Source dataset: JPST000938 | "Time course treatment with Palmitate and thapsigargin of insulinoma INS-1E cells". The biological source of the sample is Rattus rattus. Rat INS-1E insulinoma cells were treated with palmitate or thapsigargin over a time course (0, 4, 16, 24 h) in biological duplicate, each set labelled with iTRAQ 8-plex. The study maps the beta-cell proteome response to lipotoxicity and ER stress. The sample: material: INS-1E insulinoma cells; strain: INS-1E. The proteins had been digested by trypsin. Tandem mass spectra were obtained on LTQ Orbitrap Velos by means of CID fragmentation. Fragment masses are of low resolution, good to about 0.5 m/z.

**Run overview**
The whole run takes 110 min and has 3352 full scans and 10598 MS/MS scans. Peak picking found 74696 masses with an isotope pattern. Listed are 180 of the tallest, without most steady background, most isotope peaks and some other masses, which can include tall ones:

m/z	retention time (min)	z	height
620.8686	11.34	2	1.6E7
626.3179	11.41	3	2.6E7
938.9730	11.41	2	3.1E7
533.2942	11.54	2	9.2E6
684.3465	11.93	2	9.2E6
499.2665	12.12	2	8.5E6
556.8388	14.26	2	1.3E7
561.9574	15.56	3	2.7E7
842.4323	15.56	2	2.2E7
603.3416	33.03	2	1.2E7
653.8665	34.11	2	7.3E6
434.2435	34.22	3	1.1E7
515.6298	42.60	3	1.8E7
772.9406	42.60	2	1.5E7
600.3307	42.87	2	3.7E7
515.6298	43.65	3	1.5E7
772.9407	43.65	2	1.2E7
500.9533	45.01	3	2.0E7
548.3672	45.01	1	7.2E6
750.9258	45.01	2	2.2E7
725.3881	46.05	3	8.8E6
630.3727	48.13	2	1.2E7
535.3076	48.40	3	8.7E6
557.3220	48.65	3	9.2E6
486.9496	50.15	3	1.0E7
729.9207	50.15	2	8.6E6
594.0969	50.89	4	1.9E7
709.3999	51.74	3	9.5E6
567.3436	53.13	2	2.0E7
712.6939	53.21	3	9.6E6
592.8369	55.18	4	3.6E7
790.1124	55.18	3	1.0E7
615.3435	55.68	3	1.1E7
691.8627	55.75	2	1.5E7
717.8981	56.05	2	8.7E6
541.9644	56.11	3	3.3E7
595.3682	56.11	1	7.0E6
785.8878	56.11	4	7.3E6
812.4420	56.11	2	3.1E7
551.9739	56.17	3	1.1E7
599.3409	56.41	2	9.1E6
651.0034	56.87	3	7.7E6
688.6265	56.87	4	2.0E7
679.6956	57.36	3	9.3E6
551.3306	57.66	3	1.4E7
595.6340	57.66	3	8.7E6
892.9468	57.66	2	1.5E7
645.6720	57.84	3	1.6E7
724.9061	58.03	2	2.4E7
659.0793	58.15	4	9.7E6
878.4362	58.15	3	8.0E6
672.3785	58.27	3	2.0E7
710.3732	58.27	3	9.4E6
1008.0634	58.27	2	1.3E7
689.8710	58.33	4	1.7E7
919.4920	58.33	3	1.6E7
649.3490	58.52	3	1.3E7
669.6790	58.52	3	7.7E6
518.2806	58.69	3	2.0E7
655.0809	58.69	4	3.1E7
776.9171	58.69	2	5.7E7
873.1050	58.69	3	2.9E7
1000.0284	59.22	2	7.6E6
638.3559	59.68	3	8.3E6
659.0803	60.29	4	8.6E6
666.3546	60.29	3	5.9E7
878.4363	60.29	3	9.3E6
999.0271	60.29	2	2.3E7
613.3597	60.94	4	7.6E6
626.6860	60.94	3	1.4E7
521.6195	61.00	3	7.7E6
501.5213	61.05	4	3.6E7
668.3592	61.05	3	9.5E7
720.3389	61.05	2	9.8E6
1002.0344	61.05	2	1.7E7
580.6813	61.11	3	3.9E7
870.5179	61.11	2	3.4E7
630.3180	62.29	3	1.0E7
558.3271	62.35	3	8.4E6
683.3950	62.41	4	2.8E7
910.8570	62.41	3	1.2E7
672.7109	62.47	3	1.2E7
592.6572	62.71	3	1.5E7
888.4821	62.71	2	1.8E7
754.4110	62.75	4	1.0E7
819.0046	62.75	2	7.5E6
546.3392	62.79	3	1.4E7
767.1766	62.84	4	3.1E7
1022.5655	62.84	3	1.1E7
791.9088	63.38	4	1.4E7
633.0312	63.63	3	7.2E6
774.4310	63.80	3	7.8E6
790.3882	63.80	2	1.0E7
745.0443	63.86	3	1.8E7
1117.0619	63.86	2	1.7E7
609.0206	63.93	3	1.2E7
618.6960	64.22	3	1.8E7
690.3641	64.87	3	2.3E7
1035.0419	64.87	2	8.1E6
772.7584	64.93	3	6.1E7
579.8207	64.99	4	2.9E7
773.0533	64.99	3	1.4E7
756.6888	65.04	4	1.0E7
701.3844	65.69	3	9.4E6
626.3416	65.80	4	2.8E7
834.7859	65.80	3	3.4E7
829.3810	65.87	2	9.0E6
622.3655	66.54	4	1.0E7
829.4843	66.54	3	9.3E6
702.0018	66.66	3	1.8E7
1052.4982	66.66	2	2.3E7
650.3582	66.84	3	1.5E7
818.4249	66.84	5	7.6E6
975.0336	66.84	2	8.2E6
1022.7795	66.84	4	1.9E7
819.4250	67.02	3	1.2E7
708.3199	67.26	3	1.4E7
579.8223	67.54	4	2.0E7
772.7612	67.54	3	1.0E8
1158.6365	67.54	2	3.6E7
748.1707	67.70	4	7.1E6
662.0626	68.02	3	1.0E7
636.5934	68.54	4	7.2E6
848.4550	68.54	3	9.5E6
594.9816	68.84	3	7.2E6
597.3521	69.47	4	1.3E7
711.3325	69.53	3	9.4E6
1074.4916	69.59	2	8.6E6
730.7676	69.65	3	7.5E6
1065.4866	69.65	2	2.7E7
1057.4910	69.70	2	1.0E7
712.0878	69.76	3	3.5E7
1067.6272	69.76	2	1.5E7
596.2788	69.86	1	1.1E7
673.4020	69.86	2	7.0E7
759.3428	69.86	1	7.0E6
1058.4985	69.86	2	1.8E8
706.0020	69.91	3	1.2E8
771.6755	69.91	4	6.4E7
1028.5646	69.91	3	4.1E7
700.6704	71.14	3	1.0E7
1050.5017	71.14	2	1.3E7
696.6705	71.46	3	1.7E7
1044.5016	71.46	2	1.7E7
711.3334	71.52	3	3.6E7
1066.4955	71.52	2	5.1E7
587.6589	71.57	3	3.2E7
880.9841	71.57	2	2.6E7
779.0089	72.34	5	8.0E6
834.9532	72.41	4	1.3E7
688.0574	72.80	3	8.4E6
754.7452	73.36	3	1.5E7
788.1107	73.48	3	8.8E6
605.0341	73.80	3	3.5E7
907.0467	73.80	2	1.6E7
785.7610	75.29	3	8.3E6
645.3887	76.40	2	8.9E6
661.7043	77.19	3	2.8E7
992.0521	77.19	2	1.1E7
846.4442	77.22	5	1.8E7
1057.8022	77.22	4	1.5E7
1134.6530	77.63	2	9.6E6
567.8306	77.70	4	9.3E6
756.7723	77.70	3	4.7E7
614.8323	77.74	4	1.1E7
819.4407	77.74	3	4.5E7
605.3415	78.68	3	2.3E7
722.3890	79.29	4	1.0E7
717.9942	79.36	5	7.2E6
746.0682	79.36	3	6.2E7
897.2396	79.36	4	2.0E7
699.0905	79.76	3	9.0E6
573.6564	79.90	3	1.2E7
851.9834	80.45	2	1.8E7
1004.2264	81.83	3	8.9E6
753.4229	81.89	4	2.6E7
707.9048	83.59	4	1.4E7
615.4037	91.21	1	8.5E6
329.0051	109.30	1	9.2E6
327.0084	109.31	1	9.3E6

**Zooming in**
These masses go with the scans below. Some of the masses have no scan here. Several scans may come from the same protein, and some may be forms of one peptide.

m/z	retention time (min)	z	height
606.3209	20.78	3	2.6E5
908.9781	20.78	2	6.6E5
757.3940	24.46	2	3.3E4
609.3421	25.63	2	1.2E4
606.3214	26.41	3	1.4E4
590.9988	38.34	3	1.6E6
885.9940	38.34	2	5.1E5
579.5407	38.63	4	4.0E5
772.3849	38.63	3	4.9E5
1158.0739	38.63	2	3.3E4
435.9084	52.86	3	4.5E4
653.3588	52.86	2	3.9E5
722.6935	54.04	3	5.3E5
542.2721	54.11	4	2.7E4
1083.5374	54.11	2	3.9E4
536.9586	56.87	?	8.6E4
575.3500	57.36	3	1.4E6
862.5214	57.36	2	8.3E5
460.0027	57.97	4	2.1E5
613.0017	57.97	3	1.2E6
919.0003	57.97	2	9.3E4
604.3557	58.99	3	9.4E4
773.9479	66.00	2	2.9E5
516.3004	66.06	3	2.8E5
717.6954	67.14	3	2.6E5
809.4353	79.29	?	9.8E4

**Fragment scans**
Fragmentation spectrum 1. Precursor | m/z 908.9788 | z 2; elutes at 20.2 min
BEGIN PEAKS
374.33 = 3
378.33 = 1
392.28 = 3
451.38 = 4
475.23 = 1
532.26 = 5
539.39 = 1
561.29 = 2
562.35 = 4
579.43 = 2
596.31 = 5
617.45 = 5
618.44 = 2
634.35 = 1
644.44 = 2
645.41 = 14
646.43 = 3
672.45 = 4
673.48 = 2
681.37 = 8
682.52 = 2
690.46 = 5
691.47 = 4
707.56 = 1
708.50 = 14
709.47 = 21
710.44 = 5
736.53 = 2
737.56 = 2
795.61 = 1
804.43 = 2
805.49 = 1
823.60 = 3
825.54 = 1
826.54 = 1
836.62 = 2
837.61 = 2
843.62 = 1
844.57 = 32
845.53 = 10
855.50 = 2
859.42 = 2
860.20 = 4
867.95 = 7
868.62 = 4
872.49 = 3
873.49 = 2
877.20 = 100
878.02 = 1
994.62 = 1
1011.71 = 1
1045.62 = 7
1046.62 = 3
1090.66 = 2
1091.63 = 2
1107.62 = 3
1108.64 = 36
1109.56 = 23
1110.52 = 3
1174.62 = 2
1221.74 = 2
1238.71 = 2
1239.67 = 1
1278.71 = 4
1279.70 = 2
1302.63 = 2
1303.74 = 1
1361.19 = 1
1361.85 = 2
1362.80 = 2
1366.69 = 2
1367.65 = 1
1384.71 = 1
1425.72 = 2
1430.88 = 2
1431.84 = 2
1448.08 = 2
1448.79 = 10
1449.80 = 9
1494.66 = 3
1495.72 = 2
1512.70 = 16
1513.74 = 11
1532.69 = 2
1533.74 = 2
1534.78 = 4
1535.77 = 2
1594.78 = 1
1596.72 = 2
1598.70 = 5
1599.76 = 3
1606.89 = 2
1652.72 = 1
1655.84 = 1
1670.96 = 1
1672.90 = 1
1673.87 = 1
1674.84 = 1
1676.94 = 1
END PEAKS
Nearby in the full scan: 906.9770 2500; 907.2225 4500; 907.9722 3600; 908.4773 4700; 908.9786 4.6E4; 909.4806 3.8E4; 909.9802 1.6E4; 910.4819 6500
Assignments:
mz,ion
451.38,y1 +K(+304.21)
579.43,y2 +Q
708.50,y3 +E
823.60,y4 +D
1108.64,y7 +PTS
1278.71,y9 +GL
392.28,b1 +(+304.21)-S
596.31,b3 +M(+15.99)G
709.47,b4 +L
1238.71,b9
1366.69,b10 +Q
562.35,y2-17
690.46,y3-18
681.37,a4
710.44,b4 M+1
1239.67,b9 M+1
1279.70,y9 M+1
1367.65,b10 M+1
Top hit: (+304.21)-SM(+15.99)GLPTSDEQK(+304.21)
Assignment confidence: 99%
Lower-ranked matches: -
From: Nuclear migration protein nudC (Nudc, Q63525, Rattus norvegicus)

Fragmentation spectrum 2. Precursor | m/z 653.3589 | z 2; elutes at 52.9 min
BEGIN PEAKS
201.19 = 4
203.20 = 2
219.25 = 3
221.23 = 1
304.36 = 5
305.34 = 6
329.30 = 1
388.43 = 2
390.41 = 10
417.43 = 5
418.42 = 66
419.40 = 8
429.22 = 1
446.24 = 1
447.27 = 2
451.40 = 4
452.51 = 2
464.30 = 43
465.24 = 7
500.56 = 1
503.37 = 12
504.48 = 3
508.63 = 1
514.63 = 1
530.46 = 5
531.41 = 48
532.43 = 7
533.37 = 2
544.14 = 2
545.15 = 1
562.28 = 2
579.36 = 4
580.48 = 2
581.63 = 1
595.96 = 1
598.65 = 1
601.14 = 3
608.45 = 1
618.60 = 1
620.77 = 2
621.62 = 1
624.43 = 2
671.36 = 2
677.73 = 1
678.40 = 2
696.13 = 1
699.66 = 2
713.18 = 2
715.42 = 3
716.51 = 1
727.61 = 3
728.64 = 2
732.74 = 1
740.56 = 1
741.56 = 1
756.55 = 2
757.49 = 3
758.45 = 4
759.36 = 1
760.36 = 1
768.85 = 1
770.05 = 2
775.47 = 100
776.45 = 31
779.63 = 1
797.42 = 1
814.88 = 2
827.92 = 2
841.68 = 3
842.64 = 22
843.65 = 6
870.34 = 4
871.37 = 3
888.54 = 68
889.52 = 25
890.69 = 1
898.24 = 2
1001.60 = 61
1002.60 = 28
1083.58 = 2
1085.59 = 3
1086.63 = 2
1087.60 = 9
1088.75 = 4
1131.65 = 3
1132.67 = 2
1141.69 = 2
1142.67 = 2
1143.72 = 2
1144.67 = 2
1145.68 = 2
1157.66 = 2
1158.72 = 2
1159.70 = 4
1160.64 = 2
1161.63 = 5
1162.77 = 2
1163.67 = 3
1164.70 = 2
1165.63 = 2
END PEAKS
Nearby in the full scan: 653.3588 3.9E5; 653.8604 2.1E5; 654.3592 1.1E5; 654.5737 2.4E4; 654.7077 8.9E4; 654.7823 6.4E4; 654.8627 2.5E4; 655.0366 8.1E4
Assignments:
mz,ion
304.36,y2 +ER
464.30,y3 +C(+57.02)
579.36,y4 +D
678.40,y5 +V
775.47,y6 +P
888.54,y7 +L
418.42,b1 +(+304.21)-L
531.41,b2 +L
727.61,b4 +PV
842.64,b5 +D
1131.65,b7 +C(+57.02)E
562.28,y4-17
757.49,y6-18
758.45,y6-17
390.41,a1
503.37,a2
419.40,b1 M+1
465.24,y3 M+1
532.43,b2 M+1
580.48,y4 M+1
728.64,b4 M+1
759.36,y6-17 M+1
776.45,y6 M+1
843.65,b5 M+1
889.52,y7 M+1
1132.67,b7 M+1
Top hit: (+304.21)-LLPVDC(+57.02)ER
Assignment confidence: 99%
Lower-ranked matches: -
From: LEM domain nuclear envelope protein 2 (Lemd2, A0ABK0LKT7, Rattus norvegicus)

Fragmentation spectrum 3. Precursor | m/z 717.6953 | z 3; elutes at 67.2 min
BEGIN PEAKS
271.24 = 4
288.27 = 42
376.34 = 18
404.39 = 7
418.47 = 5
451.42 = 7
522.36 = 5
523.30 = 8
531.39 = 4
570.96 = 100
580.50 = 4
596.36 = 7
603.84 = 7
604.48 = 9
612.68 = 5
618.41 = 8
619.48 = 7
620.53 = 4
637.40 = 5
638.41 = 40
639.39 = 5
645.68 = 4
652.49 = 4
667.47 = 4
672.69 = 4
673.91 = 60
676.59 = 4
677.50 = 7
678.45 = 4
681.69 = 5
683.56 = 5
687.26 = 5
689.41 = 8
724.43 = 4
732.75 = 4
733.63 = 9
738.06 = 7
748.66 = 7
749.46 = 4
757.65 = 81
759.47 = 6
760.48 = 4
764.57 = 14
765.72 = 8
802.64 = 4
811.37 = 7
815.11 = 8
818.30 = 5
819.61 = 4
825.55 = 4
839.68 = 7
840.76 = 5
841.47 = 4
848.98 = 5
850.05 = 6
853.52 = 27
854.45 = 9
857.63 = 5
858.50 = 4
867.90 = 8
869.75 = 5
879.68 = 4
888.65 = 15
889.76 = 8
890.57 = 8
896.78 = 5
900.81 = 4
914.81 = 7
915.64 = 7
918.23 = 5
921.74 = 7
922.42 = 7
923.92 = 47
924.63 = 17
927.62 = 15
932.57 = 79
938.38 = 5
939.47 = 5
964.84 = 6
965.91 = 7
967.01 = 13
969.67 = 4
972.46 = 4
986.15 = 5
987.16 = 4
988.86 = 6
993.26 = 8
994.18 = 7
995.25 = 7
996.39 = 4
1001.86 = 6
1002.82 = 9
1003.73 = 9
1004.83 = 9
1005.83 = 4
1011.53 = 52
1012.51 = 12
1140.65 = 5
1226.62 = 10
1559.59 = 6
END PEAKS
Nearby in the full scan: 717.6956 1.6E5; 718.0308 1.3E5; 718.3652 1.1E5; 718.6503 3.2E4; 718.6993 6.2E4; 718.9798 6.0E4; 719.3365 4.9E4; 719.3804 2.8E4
Assignments:
mz,ion
288.27,y2 +LR
677.50,y5 +FLE
764.57,y6 +S
927.62,y7 +Y
1140.65,y9 +GR
570.96,y9^2
757.65,y13^2
815.11,y14^2 +D
888.65,y15^2 +F
376.34,b1 +(+304.21)-A
523.30,b2 +F
638.41,b3 +D
1011.53,b7
738.06,b11^2
867.90,b13^2 +FL
932.57,b14^2 +E
271.24,y2-17
923.92,b14-18^2 or b14-17^2
639.39,b3 M+1
765.72,y6 M+1
1012.51,b7 M+1
Top hit: (+304.21)-AFDSNGDGRYSFLELR
Assignment confidence: 99%
Lower-ranked matches: -
From: EF-hand calcium binding domain 14 (Efcab14, A0A8I5ZLM3, Rattus norvegicus)

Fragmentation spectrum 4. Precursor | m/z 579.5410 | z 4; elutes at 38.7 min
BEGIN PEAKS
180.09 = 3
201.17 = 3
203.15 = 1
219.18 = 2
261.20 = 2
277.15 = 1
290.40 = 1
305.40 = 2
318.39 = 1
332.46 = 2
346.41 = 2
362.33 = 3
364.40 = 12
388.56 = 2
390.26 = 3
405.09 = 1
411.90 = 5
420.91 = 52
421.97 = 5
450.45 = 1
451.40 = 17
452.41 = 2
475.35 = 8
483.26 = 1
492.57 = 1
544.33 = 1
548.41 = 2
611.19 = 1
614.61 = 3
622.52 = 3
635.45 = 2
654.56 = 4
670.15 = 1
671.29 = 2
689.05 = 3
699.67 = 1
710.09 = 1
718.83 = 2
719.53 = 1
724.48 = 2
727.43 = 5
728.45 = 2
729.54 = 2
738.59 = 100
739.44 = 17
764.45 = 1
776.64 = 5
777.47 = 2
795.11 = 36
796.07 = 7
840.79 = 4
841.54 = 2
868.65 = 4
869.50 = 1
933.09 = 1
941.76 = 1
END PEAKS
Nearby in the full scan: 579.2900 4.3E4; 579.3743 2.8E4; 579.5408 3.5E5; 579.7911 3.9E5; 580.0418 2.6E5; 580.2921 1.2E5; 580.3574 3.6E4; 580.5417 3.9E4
Assignments:
mz,ion
451.40,y1 +K(+304.21)
727.43,y3 +M(+15.99)E
364.40,y3^2
420.91,y4^2 +I
654.56,y9^2
776.64,y11^2 +DE
362.33,b1 +(+304.21)-G
475.35,b2 +I
635.45,b3 +C(+57.02)
689.05,b10^2
738.59,b11^2 +V
795.11,b12^2 +I
868.65,b13^2 +M(+15.99)
452.41,y1 M+1
728.45,y3 M+1
Top hit: (+304.21)-GIC(+57.02)EDESSHGVIM(+15.99)EK(+304.21)
Assignment confidence: 99%
Lower-ranked matches: -
From: Paternally-expressed gene 3 protein (Peg3, A0A8I5Y6D0, Rattus norvegicus)

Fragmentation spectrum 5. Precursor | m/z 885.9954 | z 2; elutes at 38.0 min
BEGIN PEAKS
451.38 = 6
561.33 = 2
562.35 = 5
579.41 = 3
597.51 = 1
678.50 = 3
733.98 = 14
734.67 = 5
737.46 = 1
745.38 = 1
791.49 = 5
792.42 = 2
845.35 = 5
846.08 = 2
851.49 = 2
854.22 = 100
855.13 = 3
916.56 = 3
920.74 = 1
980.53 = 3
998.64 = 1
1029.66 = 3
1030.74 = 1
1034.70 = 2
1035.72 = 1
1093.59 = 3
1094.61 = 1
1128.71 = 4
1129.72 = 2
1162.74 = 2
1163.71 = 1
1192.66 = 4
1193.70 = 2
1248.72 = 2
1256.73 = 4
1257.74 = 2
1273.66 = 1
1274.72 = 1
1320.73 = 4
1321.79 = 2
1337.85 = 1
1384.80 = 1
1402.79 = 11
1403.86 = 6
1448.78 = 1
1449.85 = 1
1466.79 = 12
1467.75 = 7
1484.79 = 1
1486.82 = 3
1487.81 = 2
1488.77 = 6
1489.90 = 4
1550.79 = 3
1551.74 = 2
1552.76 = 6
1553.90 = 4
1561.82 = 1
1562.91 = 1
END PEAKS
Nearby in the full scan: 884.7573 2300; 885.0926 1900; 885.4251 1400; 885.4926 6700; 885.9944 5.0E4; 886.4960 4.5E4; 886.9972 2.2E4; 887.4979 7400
Assignments:
mz,ion
451.38,y1 +K(+304.21)
579.41,y2 +Q
678.50,y3 +V
1466.79,y7
733.98,y7^2
851.49,b4
980.53,b5 +E
1093.59,b6 +L
1192.66,b7 +V
1320.73,b8 +Q
562.35,y2-17
1094.61,b6 M+1
1193.70,b7 M+1
1321.79,b8 M+1
1467.75,y7 M+1
Top hit: (+42.01)-M(+15.99)DK(+304.21)NELVQK(+304.21)
Assignment confidence: 99%
Lower-ranked matches: -
From: 14-3-3 protein zeta/delta (Ywhaz, P63102, Rattus norvegicus)

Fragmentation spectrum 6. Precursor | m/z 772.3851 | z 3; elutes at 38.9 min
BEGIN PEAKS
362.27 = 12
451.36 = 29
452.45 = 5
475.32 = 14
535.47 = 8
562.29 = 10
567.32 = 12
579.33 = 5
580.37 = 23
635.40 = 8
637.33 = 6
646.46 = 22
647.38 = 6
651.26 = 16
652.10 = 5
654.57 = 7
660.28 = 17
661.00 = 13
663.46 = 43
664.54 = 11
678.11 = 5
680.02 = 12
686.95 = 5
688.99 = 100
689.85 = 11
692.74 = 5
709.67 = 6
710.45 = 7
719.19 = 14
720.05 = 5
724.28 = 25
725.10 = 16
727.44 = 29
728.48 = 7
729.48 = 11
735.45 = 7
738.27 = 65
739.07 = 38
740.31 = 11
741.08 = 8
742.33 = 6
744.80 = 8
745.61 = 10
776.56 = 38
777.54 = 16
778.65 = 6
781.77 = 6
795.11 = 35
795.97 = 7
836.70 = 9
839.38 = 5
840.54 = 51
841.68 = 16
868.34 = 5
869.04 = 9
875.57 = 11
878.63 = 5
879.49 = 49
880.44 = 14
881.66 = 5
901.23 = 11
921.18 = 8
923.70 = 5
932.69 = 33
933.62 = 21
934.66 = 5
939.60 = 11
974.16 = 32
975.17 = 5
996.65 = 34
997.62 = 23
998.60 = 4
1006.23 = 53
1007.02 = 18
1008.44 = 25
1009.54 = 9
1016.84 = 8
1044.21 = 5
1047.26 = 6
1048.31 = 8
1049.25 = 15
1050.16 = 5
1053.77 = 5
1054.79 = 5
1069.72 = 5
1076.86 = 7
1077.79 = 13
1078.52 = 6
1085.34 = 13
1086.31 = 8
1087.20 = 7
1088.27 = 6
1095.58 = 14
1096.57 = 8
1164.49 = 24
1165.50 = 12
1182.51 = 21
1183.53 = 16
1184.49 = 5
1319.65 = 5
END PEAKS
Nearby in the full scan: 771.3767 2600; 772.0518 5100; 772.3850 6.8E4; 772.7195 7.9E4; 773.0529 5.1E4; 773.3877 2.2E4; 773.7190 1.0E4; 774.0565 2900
Same neutral mass as scan 4, at another charge and at about the same time. Recurring here: that scan's b10^2, b11^2, b12^2, b13^2, y1, y3, y9^2 and y11^2.
Assignments:
mz,ion
451.36,y1 +K(+304.21)
580.37,y2 +E
727.44,y3 +M(+15.99)
840.54,y4 +I
939.60,y5 +V
996.65,y6 +G
567.32,y7^2 +H
654.57,y9^2 +SS
719.19,y10^2 +E
776.56,y11^2 +D
921.18,y13^2 +C(+57.02)E
362.27,b1 +(+304.21)-G
475.32,b2 +I
635.40,b3 +C(+57.02)
879.49,b5 +ED
1008.44,b6 +E
1095.58,b7 +S
1182.51,b8 +S
1319.65,b9 +H
660.28,b9^2
688.99,b10^2 +G
738.27,b11^2 +V
795.11,b12^2 +I
868.34,b13^2 +M(+15.99)
932.69,b14^2 +E
680.02,b10-18^2
729.48,b11-18^2
452.45,y1 M+1
728.48,y3 M+1
841.68,y4 M+1
880.44,b5 M+1
997.62,y6 M+1
1009.54,b6 M+1
1096.57,b7 M+1
1183.53,b8 M+1
Top hit: (+304.21)-GIC(+57.02)EDESSHGVIM(+15.99)EK(+304.21)
Assignment confidence: 99%
Lower-ranked matches: -
From: Paternally-expressed gene 3 protein (Peg3, A0A8I5Y6D0, Rattus norvegicus)

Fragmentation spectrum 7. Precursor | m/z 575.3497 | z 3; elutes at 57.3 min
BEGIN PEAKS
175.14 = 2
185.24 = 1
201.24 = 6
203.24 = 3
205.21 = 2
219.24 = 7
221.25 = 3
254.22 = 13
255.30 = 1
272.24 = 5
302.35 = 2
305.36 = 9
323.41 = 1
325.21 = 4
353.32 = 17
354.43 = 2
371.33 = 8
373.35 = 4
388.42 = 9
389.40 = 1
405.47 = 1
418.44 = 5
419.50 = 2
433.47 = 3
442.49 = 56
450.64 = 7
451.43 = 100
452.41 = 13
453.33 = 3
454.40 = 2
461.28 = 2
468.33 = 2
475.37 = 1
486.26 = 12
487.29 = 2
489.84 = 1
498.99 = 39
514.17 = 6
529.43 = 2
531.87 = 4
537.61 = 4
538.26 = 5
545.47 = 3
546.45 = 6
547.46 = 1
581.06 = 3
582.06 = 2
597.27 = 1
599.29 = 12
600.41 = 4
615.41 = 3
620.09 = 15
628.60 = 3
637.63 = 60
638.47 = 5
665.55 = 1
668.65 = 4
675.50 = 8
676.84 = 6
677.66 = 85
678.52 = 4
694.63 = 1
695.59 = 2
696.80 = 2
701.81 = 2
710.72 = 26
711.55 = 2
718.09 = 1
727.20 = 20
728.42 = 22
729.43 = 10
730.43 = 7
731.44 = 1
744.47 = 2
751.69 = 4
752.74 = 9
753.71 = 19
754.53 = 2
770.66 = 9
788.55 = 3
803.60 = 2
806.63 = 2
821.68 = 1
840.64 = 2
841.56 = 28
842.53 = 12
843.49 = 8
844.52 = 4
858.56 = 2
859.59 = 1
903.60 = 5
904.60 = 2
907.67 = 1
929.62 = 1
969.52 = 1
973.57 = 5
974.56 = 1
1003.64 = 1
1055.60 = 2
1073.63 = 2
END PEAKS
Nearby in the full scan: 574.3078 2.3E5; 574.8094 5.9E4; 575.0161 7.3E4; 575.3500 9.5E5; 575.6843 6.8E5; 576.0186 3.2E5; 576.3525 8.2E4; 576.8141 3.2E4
Assignments:
mz,ion
451.43,y1 +K(+304.21)
442.49,y2^2 +K(+304.21)
498.99,y3^2 +L
620.09,y5^2 +LE
677.66,y6^2 +D
727.20,y7^2 +V
770.66,y8^2 +S
272.24,b3 +(+42.01)-AAS
371.33,b4 +V
486.26,b5 +D
599.29,b6 +L
728.42,b7 +E
841.56,b8 +L
637.63,b9^2 +K(+304.21)
254.22,b3-18
353.32,b4-18
354.43,b4-18 M+1
452.41,y1 M+1
487.29,b5 M+1
600.41,b6 M+1
729.43,b7 M+1
842.53,b8 M+1
Top hit: (+42.01)-AASVDLELK(+304.21)K(+304.21)
Assignment confidence: 99%
Lower-ranked matches: -
From: Prefoldin subunit 1 (Pfdn1, A0A8I6A4I0, Rattus norvegicus)

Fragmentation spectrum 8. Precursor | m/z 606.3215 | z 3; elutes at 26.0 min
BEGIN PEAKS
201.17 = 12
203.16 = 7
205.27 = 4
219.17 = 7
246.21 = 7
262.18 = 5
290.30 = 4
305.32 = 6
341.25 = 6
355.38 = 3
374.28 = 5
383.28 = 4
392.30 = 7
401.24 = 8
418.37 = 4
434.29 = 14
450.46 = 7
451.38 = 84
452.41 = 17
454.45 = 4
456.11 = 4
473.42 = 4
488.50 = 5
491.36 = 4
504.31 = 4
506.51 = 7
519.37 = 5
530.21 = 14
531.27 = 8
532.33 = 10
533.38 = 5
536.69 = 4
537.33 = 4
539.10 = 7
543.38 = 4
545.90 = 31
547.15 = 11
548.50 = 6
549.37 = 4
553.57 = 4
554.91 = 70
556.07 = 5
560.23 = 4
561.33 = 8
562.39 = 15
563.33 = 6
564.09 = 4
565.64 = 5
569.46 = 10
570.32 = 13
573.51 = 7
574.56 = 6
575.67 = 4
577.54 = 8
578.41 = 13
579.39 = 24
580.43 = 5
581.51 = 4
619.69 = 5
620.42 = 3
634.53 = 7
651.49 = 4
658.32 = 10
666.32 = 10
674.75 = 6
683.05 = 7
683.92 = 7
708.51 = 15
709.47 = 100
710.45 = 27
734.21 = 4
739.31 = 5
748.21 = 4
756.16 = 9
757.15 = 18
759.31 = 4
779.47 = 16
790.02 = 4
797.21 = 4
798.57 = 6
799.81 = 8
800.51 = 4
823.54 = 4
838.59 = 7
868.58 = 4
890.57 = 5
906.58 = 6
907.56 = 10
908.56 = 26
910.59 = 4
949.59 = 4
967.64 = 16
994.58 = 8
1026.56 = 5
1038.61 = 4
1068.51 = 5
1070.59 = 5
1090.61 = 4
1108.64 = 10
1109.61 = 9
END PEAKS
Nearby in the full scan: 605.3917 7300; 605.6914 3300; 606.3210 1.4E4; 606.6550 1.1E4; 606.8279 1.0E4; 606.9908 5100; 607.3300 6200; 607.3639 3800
Same neutral mass as scan 1, at another charge, but 6 min later. Shared peaks include that scan's b1, b4, y1, y2, y3, y4 and y7.
Assignments:
mz,ion
451.38,y1 +K(+304.21)
579.39,y2 +Q
708.51,y3 +E
823.54,y4 +D
910.59,y5 +S
1108.64,y7 +PT
554.91,y7^2
392.30,b1 +(+304.21)-S
709.47,b4 +M(+15.99)GL
907.56,b6 +PT
994.58,b7 +S
434.29,y1-17
561.33,y2-18
562.39,y2-17
545.90,y7-18^2
578.41,b3-18
452.41,y1 M+1
563.33,y2-17 M+1
580.43,y2 M+1
710.45,b4 M+1
Top hit: (+304.21)-SM(+15.99)GLPTSDEQK(+304.21)
Assignment confidence: 99%
Lower-ranked matches: -
From: Nuclear migration protein nudC (Nudc, Q63525, Rattus norvegicus)

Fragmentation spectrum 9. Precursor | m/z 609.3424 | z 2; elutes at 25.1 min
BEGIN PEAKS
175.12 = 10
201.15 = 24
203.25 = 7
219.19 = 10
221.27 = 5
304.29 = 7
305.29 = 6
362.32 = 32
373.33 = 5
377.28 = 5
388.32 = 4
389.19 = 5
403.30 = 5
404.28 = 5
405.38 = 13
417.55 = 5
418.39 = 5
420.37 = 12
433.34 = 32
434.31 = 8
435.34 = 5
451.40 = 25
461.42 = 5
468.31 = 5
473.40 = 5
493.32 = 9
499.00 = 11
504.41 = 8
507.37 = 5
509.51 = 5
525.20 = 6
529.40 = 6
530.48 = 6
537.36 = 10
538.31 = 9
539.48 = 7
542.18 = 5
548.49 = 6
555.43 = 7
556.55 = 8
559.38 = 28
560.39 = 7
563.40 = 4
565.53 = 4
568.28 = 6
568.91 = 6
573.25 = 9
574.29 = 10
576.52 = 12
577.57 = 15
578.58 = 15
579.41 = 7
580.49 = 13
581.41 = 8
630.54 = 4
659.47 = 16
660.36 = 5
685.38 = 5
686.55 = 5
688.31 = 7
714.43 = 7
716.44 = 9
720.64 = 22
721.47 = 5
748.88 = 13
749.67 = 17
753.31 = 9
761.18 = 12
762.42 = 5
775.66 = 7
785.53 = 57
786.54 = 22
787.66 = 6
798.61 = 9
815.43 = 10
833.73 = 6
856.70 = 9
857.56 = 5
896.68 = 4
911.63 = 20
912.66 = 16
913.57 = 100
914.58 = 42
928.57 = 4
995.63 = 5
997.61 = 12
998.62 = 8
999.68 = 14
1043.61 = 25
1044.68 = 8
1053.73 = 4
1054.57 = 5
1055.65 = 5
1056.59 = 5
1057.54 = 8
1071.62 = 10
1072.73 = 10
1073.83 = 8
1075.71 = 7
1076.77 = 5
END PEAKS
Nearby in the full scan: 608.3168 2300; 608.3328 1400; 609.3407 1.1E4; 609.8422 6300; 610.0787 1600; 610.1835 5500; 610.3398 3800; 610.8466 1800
Assignments:
mz,ion
175.12,y1 +R
403.30,y3 +ID
559.38,y5 +GV
785.53,y7 +PE
362.32,b1 +(+304.21)-G
433.34,b2 +A
530.48,b3 +P
659.47,b4 +E
716.44,b5 +G
815.43,b6 +V
928.57,b7 +I
1043.61,b8 +D
405.38,a2
434.31,b2 M+1
560.39,y5 M+1
660.36,b4 M+1
786.54,y7 M+1
1044.68,b8 M+1
Top hit: (+304.21)-GAPEGVIDR
Assignment confidence: 99%
Lower-ranked matches: -
From: Sarcoplasmic/endoplasmic reticulum calcium ATPase 2 (Atp2a2, P11507, Rattus norvegicus) (or a close relative)

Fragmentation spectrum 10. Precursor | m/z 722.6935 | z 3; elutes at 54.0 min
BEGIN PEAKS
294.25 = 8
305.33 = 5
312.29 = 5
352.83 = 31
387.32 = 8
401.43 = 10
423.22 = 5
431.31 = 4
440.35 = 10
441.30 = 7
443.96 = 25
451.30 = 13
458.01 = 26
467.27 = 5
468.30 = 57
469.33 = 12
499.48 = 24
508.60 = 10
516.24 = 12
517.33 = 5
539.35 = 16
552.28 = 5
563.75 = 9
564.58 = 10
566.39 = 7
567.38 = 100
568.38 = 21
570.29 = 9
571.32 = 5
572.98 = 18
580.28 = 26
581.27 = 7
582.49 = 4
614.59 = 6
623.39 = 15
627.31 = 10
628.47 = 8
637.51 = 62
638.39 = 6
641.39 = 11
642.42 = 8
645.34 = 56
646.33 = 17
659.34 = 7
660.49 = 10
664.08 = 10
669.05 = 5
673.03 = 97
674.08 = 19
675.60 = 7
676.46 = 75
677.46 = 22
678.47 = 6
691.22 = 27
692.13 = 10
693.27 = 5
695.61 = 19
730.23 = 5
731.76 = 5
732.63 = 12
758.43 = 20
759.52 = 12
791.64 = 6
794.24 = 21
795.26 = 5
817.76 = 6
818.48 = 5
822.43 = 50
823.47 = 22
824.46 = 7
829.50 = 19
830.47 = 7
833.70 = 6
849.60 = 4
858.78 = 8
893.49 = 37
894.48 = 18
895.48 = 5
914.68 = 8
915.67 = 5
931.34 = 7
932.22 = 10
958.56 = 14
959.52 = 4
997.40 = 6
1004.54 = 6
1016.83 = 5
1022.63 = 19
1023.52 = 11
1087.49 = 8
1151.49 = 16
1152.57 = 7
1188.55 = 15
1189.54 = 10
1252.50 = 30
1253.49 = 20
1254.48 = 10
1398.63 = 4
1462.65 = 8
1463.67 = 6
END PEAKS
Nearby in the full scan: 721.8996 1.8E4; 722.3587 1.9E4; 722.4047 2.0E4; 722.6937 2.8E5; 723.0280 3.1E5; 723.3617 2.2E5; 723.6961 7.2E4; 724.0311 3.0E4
Assignments:
mz,ion
451.30,y3 +M(+15.99)ER
580.28,y4 +E
822.43,y6 +IE
893.49,y7 +A
1022.63,y8 +E
1151.49,y9 +E
1252.50,y10 +T
1462.65,y12 +PL
468.30,b1 +(+304.21)-Y
567.38,b2 +V
352.83,b3^2 +H
401.43,b4^2 +P
914.68,b5 +L
458.01,b5^2
508.60,b6^2 +T
572.98,b7^2 +E
637.51,b8^2 +E
673.03,b9^2 +A
794.24,b11^2 +IE
858.78,b12^2 +E
932.22,b13^2 +M(+15.99)
664.08,b9-18^2
440.35,a1
539.35,a2
676.46,a3
469.33,b1 M+1
568.38,b2 M+1
581.27,y4 M+1
823.47,y6 M+1
894.48,y7 M+1
915.67,b5 M+1
1023.52,y8 M+1
1152.57,y9 M+1
1253.49,y10 M+1
1463.67,y12 M+1
Top hit: (+304.21)-YVHPLTEEAIEEM(+15.99)ER
Assignment confidence: 99%
Lower-ranked matches: -
From: Ferrochelatase (Fech, A0A8I6GEM4, Rattus norvegicus)

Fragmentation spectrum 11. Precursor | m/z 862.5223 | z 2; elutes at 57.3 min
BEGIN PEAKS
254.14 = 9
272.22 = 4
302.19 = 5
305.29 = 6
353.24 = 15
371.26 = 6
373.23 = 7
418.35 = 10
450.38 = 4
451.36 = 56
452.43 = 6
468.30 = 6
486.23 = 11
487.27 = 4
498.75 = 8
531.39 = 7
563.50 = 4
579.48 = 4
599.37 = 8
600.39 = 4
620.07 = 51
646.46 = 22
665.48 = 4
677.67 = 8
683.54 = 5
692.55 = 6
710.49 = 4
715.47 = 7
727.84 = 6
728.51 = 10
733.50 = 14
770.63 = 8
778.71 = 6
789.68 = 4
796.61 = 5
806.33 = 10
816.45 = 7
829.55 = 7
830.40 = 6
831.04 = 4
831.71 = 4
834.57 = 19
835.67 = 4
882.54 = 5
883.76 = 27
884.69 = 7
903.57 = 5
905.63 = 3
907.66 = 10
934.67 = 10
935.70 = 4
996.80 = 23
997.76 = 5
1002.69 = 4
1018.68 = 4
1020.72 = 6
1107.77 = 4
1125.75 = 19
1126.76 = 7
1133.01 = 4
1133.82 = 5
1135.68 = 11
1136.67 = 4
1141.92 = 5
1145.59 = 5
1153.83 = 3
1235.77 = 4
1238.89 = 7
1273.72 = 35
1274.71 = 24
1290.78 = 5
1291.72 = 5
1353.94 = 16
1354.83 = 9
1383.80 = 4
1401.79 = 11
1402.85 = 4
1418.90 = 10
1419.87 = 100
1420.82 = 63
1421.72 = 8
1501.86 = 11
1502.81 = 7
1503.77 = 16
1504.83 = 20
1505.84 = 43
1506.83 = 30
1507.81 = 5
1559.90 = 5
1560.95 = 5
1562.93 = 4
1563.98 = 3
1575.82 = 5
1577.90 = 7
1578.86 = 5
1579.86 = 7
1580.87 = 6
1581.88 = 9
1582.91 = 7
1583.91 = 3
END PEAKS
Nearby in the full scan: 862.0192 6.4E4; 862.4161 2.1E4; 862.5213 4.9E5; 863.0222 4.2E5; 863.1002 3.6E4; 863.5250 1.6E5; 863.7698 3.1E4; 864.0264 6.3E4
Same neutral mass as scan 7, in a different charge state and at about the same time. Shared peaks include that scan's b4, b5, b6, b7, y1, y5^2, y6^2 and y8^2.
Assignments:
mz,ion
451.36,y1 +K(+304.21)
883.76,y2 +K(+304.21)
996.80,y3 +L
1125.75,y4 +E
1238.89,y5 +L
620.07,y5^2
1353.94,y6 +D
677.67,y6^2
770.63,y8^2 +SV
806.33,y9^2 +A
272.22,b3 +(+42.01)-AAS
371.26,b4 +V
486.23,b5 +D
599.37,b6 +L
728.51,b7 +E
1273.72,b9 +LK(+304.21)
1107.77,y4-18
254.14,b3-18
353.24,b4-18
468.30,b5-18
452.43,y1 M+1
487.27,b5 M+1
884.69,y2 M+1
997.76,y3 M+1
1126.76,y4 M+1
1274.71,b9 M+1
1354.83,y6 M+1
Top hit: (+42.01)-AASVDLELK(+304.21)K(+304.21)
Assignment confidence: 99%
Lower-ranked matches: -
From: Prefoldin subunit 1 (Pfdn1, A0A8I6A4I0, Rattus norvegicus)

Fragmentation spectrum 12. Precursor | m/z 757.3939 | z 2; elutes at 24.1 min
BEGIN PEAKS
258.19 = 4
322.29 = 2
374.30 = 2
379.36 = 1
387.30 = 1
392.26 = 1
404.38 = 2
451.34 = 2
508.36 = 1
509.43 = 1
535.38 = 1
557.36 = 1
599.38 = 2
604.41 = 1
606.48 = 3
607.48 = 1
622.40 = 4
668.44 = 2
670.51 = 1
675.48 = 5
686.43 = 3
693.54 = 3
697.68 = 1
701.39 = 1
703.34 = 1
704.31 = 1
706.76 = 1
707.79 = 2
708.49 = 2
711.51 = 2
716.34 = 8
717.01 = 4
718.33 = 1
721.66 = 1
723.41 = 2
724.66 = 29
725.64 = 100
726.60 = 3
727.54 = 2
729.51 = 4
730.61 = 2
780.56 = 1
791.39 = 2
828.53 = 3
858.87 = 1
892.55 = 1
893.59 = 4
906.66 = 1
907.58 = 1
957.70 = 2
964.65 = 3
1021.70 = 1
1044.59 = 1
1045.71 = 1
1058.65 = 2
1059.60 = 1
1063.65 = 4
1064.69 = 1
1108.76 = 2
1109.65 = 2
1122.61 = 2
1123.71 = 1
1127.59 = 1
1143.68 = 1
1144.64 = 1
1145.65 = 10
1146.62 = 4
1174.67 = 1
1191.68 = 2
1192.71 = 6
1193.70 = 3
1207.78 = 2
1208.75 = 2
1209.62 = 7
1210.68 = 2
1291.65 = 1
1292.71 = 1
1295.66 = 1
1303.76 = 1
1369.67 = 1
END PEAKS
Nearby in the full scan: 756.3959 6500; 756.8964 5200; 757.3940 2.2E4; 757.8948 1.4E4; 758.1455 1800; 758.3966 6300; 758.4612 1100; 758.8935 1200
Assignments:
mz,ion
622.40,b3 +(+304.21)-STE
723.41,b4 +T
893.59,b6 +GL
964.65,b7 +A
1063.65,b8 +V
1192.71,b9 +E
716.34,y6-18
1064.69,b8 M+1
1193.70,b9 M+1
Top hit: (+304.21)-STETGLAVEM(+15.99)R
Assignment confidence: 70%
Lower-ranked matches: (+304.21)-STETGIAVEM(+15.99)R, 15%
From: Isoform 8 of Regulating synaptic membrane exocytosis protein 2 (Rims2, Q9JIS1-8, Rattus norvegicus) (or a close relative)

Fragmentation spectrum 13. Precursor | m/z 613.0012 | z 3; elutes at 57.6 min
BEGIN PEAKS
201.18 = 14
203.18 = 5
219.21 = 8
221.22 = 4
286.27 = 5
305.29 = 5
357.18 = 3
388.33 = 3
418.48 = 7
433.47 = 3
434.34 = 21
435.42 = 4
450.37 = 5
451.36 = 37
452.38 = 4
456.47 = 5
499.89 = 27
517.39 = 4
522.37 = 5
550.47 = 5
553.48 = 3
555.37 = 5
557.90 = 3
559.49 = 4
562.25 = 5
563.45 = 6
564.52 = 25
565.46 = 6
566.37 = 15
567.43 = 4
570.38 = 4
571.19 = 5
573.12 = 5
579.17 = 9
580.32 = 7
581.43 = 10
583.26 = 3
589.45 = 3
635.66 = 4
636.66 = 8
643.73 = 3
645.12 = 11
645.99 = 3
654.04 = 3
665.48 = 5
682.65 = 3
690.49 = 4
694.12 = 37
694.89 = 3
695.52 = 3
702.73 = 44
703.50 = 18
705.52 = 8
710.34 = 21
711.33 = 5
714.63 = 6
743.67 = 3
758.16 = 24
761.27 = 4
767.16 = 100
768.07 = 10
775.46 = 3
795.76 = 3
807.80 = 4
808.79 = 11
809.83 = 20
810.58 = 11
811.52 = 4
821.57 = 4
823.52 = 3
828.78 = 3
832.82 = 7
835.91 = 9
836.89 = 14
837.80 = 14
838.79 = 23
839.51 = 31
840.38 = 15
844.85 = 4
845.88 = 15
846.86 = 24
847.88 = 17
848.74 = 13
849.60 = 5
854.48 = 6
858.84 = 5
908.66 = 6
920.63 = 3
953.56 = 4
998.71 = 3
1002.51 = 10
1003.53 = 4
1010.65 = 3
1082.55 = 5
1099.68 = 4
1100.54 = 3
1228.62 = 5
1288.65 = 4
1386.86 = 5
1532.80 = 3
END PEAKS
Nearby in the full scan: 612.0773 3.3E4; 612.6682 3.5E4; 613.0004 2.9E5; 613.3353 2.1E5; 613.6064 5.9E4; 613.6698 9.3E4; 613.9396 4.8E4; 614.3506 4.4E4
Assignments:
mz,ion
451.36,y1 +K(+304.21)
566.37,y2 +D
418.48,y4^2 +IR
998.71,y5 +Y
499.89,y5^2
564.52,y6^2 +E
702.73,y8^2 +FE
434.34,b1 +(+304.21)-E
581.43,b2 +F
710.34,b3 +E
839.51,b4 +E
1002.51,b5 +Y
694.12,b8^2 +IRD
705.52,y3-17
563.45,b2-18
435.42,b1 M+1
452.38,y1 M+1
567.43,y2 M+1
711.33,b3 M+1
840.38,b4 M+1
1003.53,b5 M+1
Top hit: (+304.21)-EFEEYIRDK(+304.21)
Assignment confidence: 99%
Lower-ranked matches: -
From: Transcription elongation regulator 1 (Tcerg1, A0A0G2K504, Rattus norvegicus)

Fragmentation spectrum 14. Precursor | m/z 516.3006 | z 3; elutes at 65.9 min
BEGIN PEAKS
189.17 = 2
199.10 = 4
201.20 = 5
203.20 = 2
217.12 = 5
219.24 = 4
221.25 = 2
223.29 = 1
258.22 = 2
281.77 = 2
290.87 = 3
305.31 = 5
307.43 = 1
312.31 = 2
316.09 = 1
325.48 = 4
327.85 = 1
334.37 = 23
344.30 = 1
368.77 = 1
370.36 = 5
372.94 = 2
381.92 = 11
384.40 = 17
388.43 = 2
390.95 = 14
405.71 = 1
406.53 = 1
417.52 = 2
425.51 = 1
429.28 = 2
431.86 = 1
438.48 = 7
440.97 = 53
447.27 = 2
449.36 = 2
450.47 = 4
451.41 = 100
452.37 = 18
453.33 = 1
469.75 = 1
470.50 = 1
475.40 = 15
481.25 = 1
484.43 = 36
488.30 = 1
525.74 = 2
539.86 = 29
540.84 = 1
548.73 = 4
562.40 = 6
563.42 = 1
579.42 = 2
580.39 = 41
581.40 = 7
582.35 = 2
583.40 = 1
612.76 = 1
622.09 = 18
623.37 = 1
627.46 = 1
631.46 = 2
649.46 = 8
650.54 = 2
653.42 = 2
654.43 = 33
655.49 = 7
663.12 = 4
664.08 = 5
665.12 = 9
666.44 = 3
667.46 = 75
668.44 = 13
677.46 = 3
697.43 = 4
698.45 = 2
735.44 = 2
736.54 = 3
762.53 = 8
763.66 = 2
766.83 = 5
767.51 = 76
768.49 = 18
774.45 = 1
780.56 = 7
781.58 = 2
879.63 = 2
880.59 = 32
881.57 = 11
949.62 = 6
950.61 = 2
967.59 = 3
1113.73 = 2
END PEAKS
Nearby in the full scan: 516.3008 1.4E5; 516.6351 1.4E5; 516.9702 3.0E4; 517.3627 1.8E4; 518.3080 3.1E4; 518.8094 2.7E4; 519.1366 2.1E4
Assignments:
mz,ion
451.41,y1 +K(+304.21)
580.39,y2 +E
290.87,y2^2
667.46,y3 +S
334.37,y3^2
780.56,y4 +L
390.95,y4^2
654.43,b3 +(+304.21)-FSD
767.51,b4 +I
384.40,b4^2
880.59,b5 +L
440.97,b5^2
967.59,b6 +S
484.43,b6^2
562.40,y2-18
649.46,y3-18
762.53,y4-18
381.92,y4-18^2
949.62,b6-18
475.40,b6-18^2
563.42,y2-18 M+1
581.40,y2 M+1
650.54,y3-18 M+1
655.49,b3 M+1
668.44,y3 M+1
763.66,y4-18 M+1
768.49,b4 M+1
781.58,y4 M+1
881.57,b5 M+1
950.61,b6-18 M+1
Top hit: (+304.21)-FSDILSEK(+304.21)
Assignment confidence: 99%
Lower-ranked matches: -
From: FA complementation group I (Fanci, D3Z840, Rattus norvegicus)

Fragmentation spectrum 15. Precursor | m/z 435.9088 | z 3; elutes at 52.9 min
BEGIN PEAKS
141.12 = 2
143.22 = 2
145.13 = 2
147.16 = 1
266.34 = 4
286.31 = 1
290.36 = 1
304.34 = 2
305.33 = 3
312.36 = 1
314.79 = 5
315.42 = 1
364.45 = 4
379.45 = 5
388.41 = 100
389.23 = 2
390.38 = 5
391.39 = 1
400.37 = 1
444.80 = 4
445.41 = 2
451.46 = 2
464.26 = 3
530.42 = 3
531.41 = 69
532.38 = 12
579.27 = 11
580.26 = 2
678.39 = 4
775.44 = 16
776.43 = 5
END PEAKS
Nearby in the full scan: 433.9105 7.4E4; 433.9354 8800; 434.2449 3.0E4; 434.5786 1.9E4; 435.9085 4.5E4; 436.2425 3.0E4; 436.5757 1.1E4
Same neutral mass as scan 2, in a different charge state and at about the same time. The peaks in common include that scan's b2, y2, y3, y4, y5 and y6.
Assignments:
mz,ion
304.34,y2 +ER
464.26,y3 +C(+57.02)
579.27,y4 +D
678.39,y5 +V
775.44,y6 +P
388.41,y6^2
444.80,y7^2 +L
531.41,b2 +(+304.21)-LL
314.79,b3^2 +P
364.45,b4^2 +V
390.38,a1
532.38,b2 M+1
580.26,y4 M+1
776.43,y6 M+1
Top hit: (+304.21)-LLPVDC(+57.02)ER
Assignment confidence: 99%
Lower-ranked matches: -
From: LEM domain nuclear envelope protein 2 (Lemd2, A0ABK0LKT7, Rattus norvegicus)

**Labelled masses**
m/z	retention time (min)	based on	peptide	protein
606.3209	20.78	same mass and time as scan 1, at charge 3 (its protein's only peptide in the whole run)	(+304.21)-SM(+15.99)GLPTSDEQK(+304.21)	Nudc (rests on one peptide)
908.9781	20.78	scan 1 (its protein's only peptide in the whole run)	(+304.21)-SM(+15.99)GLPTSDEQK(+304.21)	Nudc (rests on one peptide)
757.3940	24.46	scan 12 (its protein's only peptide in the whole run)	(+304.21)-STETGLAVEM(+15.99)R (I or L uncertain)	Rims2 (or a close relative) (rests on one peptide)
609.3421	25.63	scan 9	(+304.21)-GAPEGVIDR	Atp2a2 (or a close relative)
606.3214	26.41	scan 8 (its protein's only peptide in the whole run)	(+304.21)-SM(+15.99)GLPTSDEQK(+304.21)	Nudc (rests on one peptide)
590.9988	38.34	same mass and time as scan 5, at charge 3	(+42.01)-M(+15.99)DK(+304.21)NELVQK(+304.21)	Ywhaz
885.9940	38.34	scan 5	(+42.01)-M(+15.99)DK(+304.21)NELVQK(+304.21)	Ywhaz
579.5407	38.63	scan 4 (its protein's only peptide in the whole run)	(+304.21)-GIC(+57.02)EDESSHGVIM(+15.99)EK(+304.21)	Peg3 (rests on one peptide)
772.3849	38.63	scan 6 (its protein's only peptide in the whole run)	(+304.21)-GIC(+57.02)EDESSHGVIM(+15.99)EK(+304.21)	Peg3 (rests on one peptide)
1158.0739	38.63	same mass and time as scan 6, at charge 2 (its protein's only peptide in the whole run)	(+304.21)-GIC(+57.02)EDESSHGVIM(+15.99)EK(+304.21)	Peg3 (rests on one peptide)
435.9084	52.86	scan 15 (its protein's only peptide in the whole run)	(+304.21)-LLPVDC(+57.02)ER	Lemd2 (rests on one peptide)
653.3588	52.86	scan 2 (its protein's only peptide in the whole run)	(+304.21)-LLPVDC(+57.02)ER	Lemd2 (rests on one peptide)
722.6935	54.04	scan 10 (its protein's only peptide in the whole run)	(+304.21)-YVHPLTEEAIEEM(+15.99)ER	Fech (rests on one peptide)
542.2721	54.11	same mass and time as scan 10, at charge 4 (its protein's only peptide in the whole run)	(+304.21)-YVHPLTEEAIEEM(+15.99)ER	Fech (rests on one peptide)
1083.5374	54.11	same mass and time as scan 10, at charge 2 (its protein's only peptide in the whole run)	(+304.21)-YVHPLTEEAIEEM(+15.99)ER	Fech (rests on one peptide)
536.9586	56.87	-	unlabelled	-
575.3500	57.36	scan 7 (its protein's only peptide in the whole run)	(+42.01)-AASVDLELK(+304.21)K(+304.21)	Pfdn1 (rests on one peptide)
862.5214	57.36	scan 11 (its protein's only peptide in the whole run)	(+42.01)-AASVDLELK(+304.21)K(+304.21)	Pfdn1 (rests on one peptide)
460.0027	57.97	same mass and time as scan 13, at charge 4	(+304.21)-EFEEYIRDK(+304.21)	Tcerg1
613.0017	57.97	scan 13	(+304.21)-EFEEYIRDK(+304.21)	Tcerg1
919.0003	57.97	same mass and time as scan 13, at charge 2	(+304.21)-EFEEYIRDK(+304.21)	Tcerg1
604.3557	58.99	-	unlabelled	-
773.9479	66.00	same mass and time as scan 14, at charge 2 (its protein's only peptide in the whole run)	(+304.21)-FSDILSEK(+304.21)	Fanci (rests on one peptide)
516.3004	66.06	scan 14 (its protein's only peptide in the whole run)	(+304.21)-FSDILSEK(+304.21)	Fanci (rests on one peptide)
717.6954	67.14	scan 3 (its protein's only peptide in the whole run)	(+304.21)-AFDSNGDGRYSFLELR	Efcab14 (rests on one peptide)
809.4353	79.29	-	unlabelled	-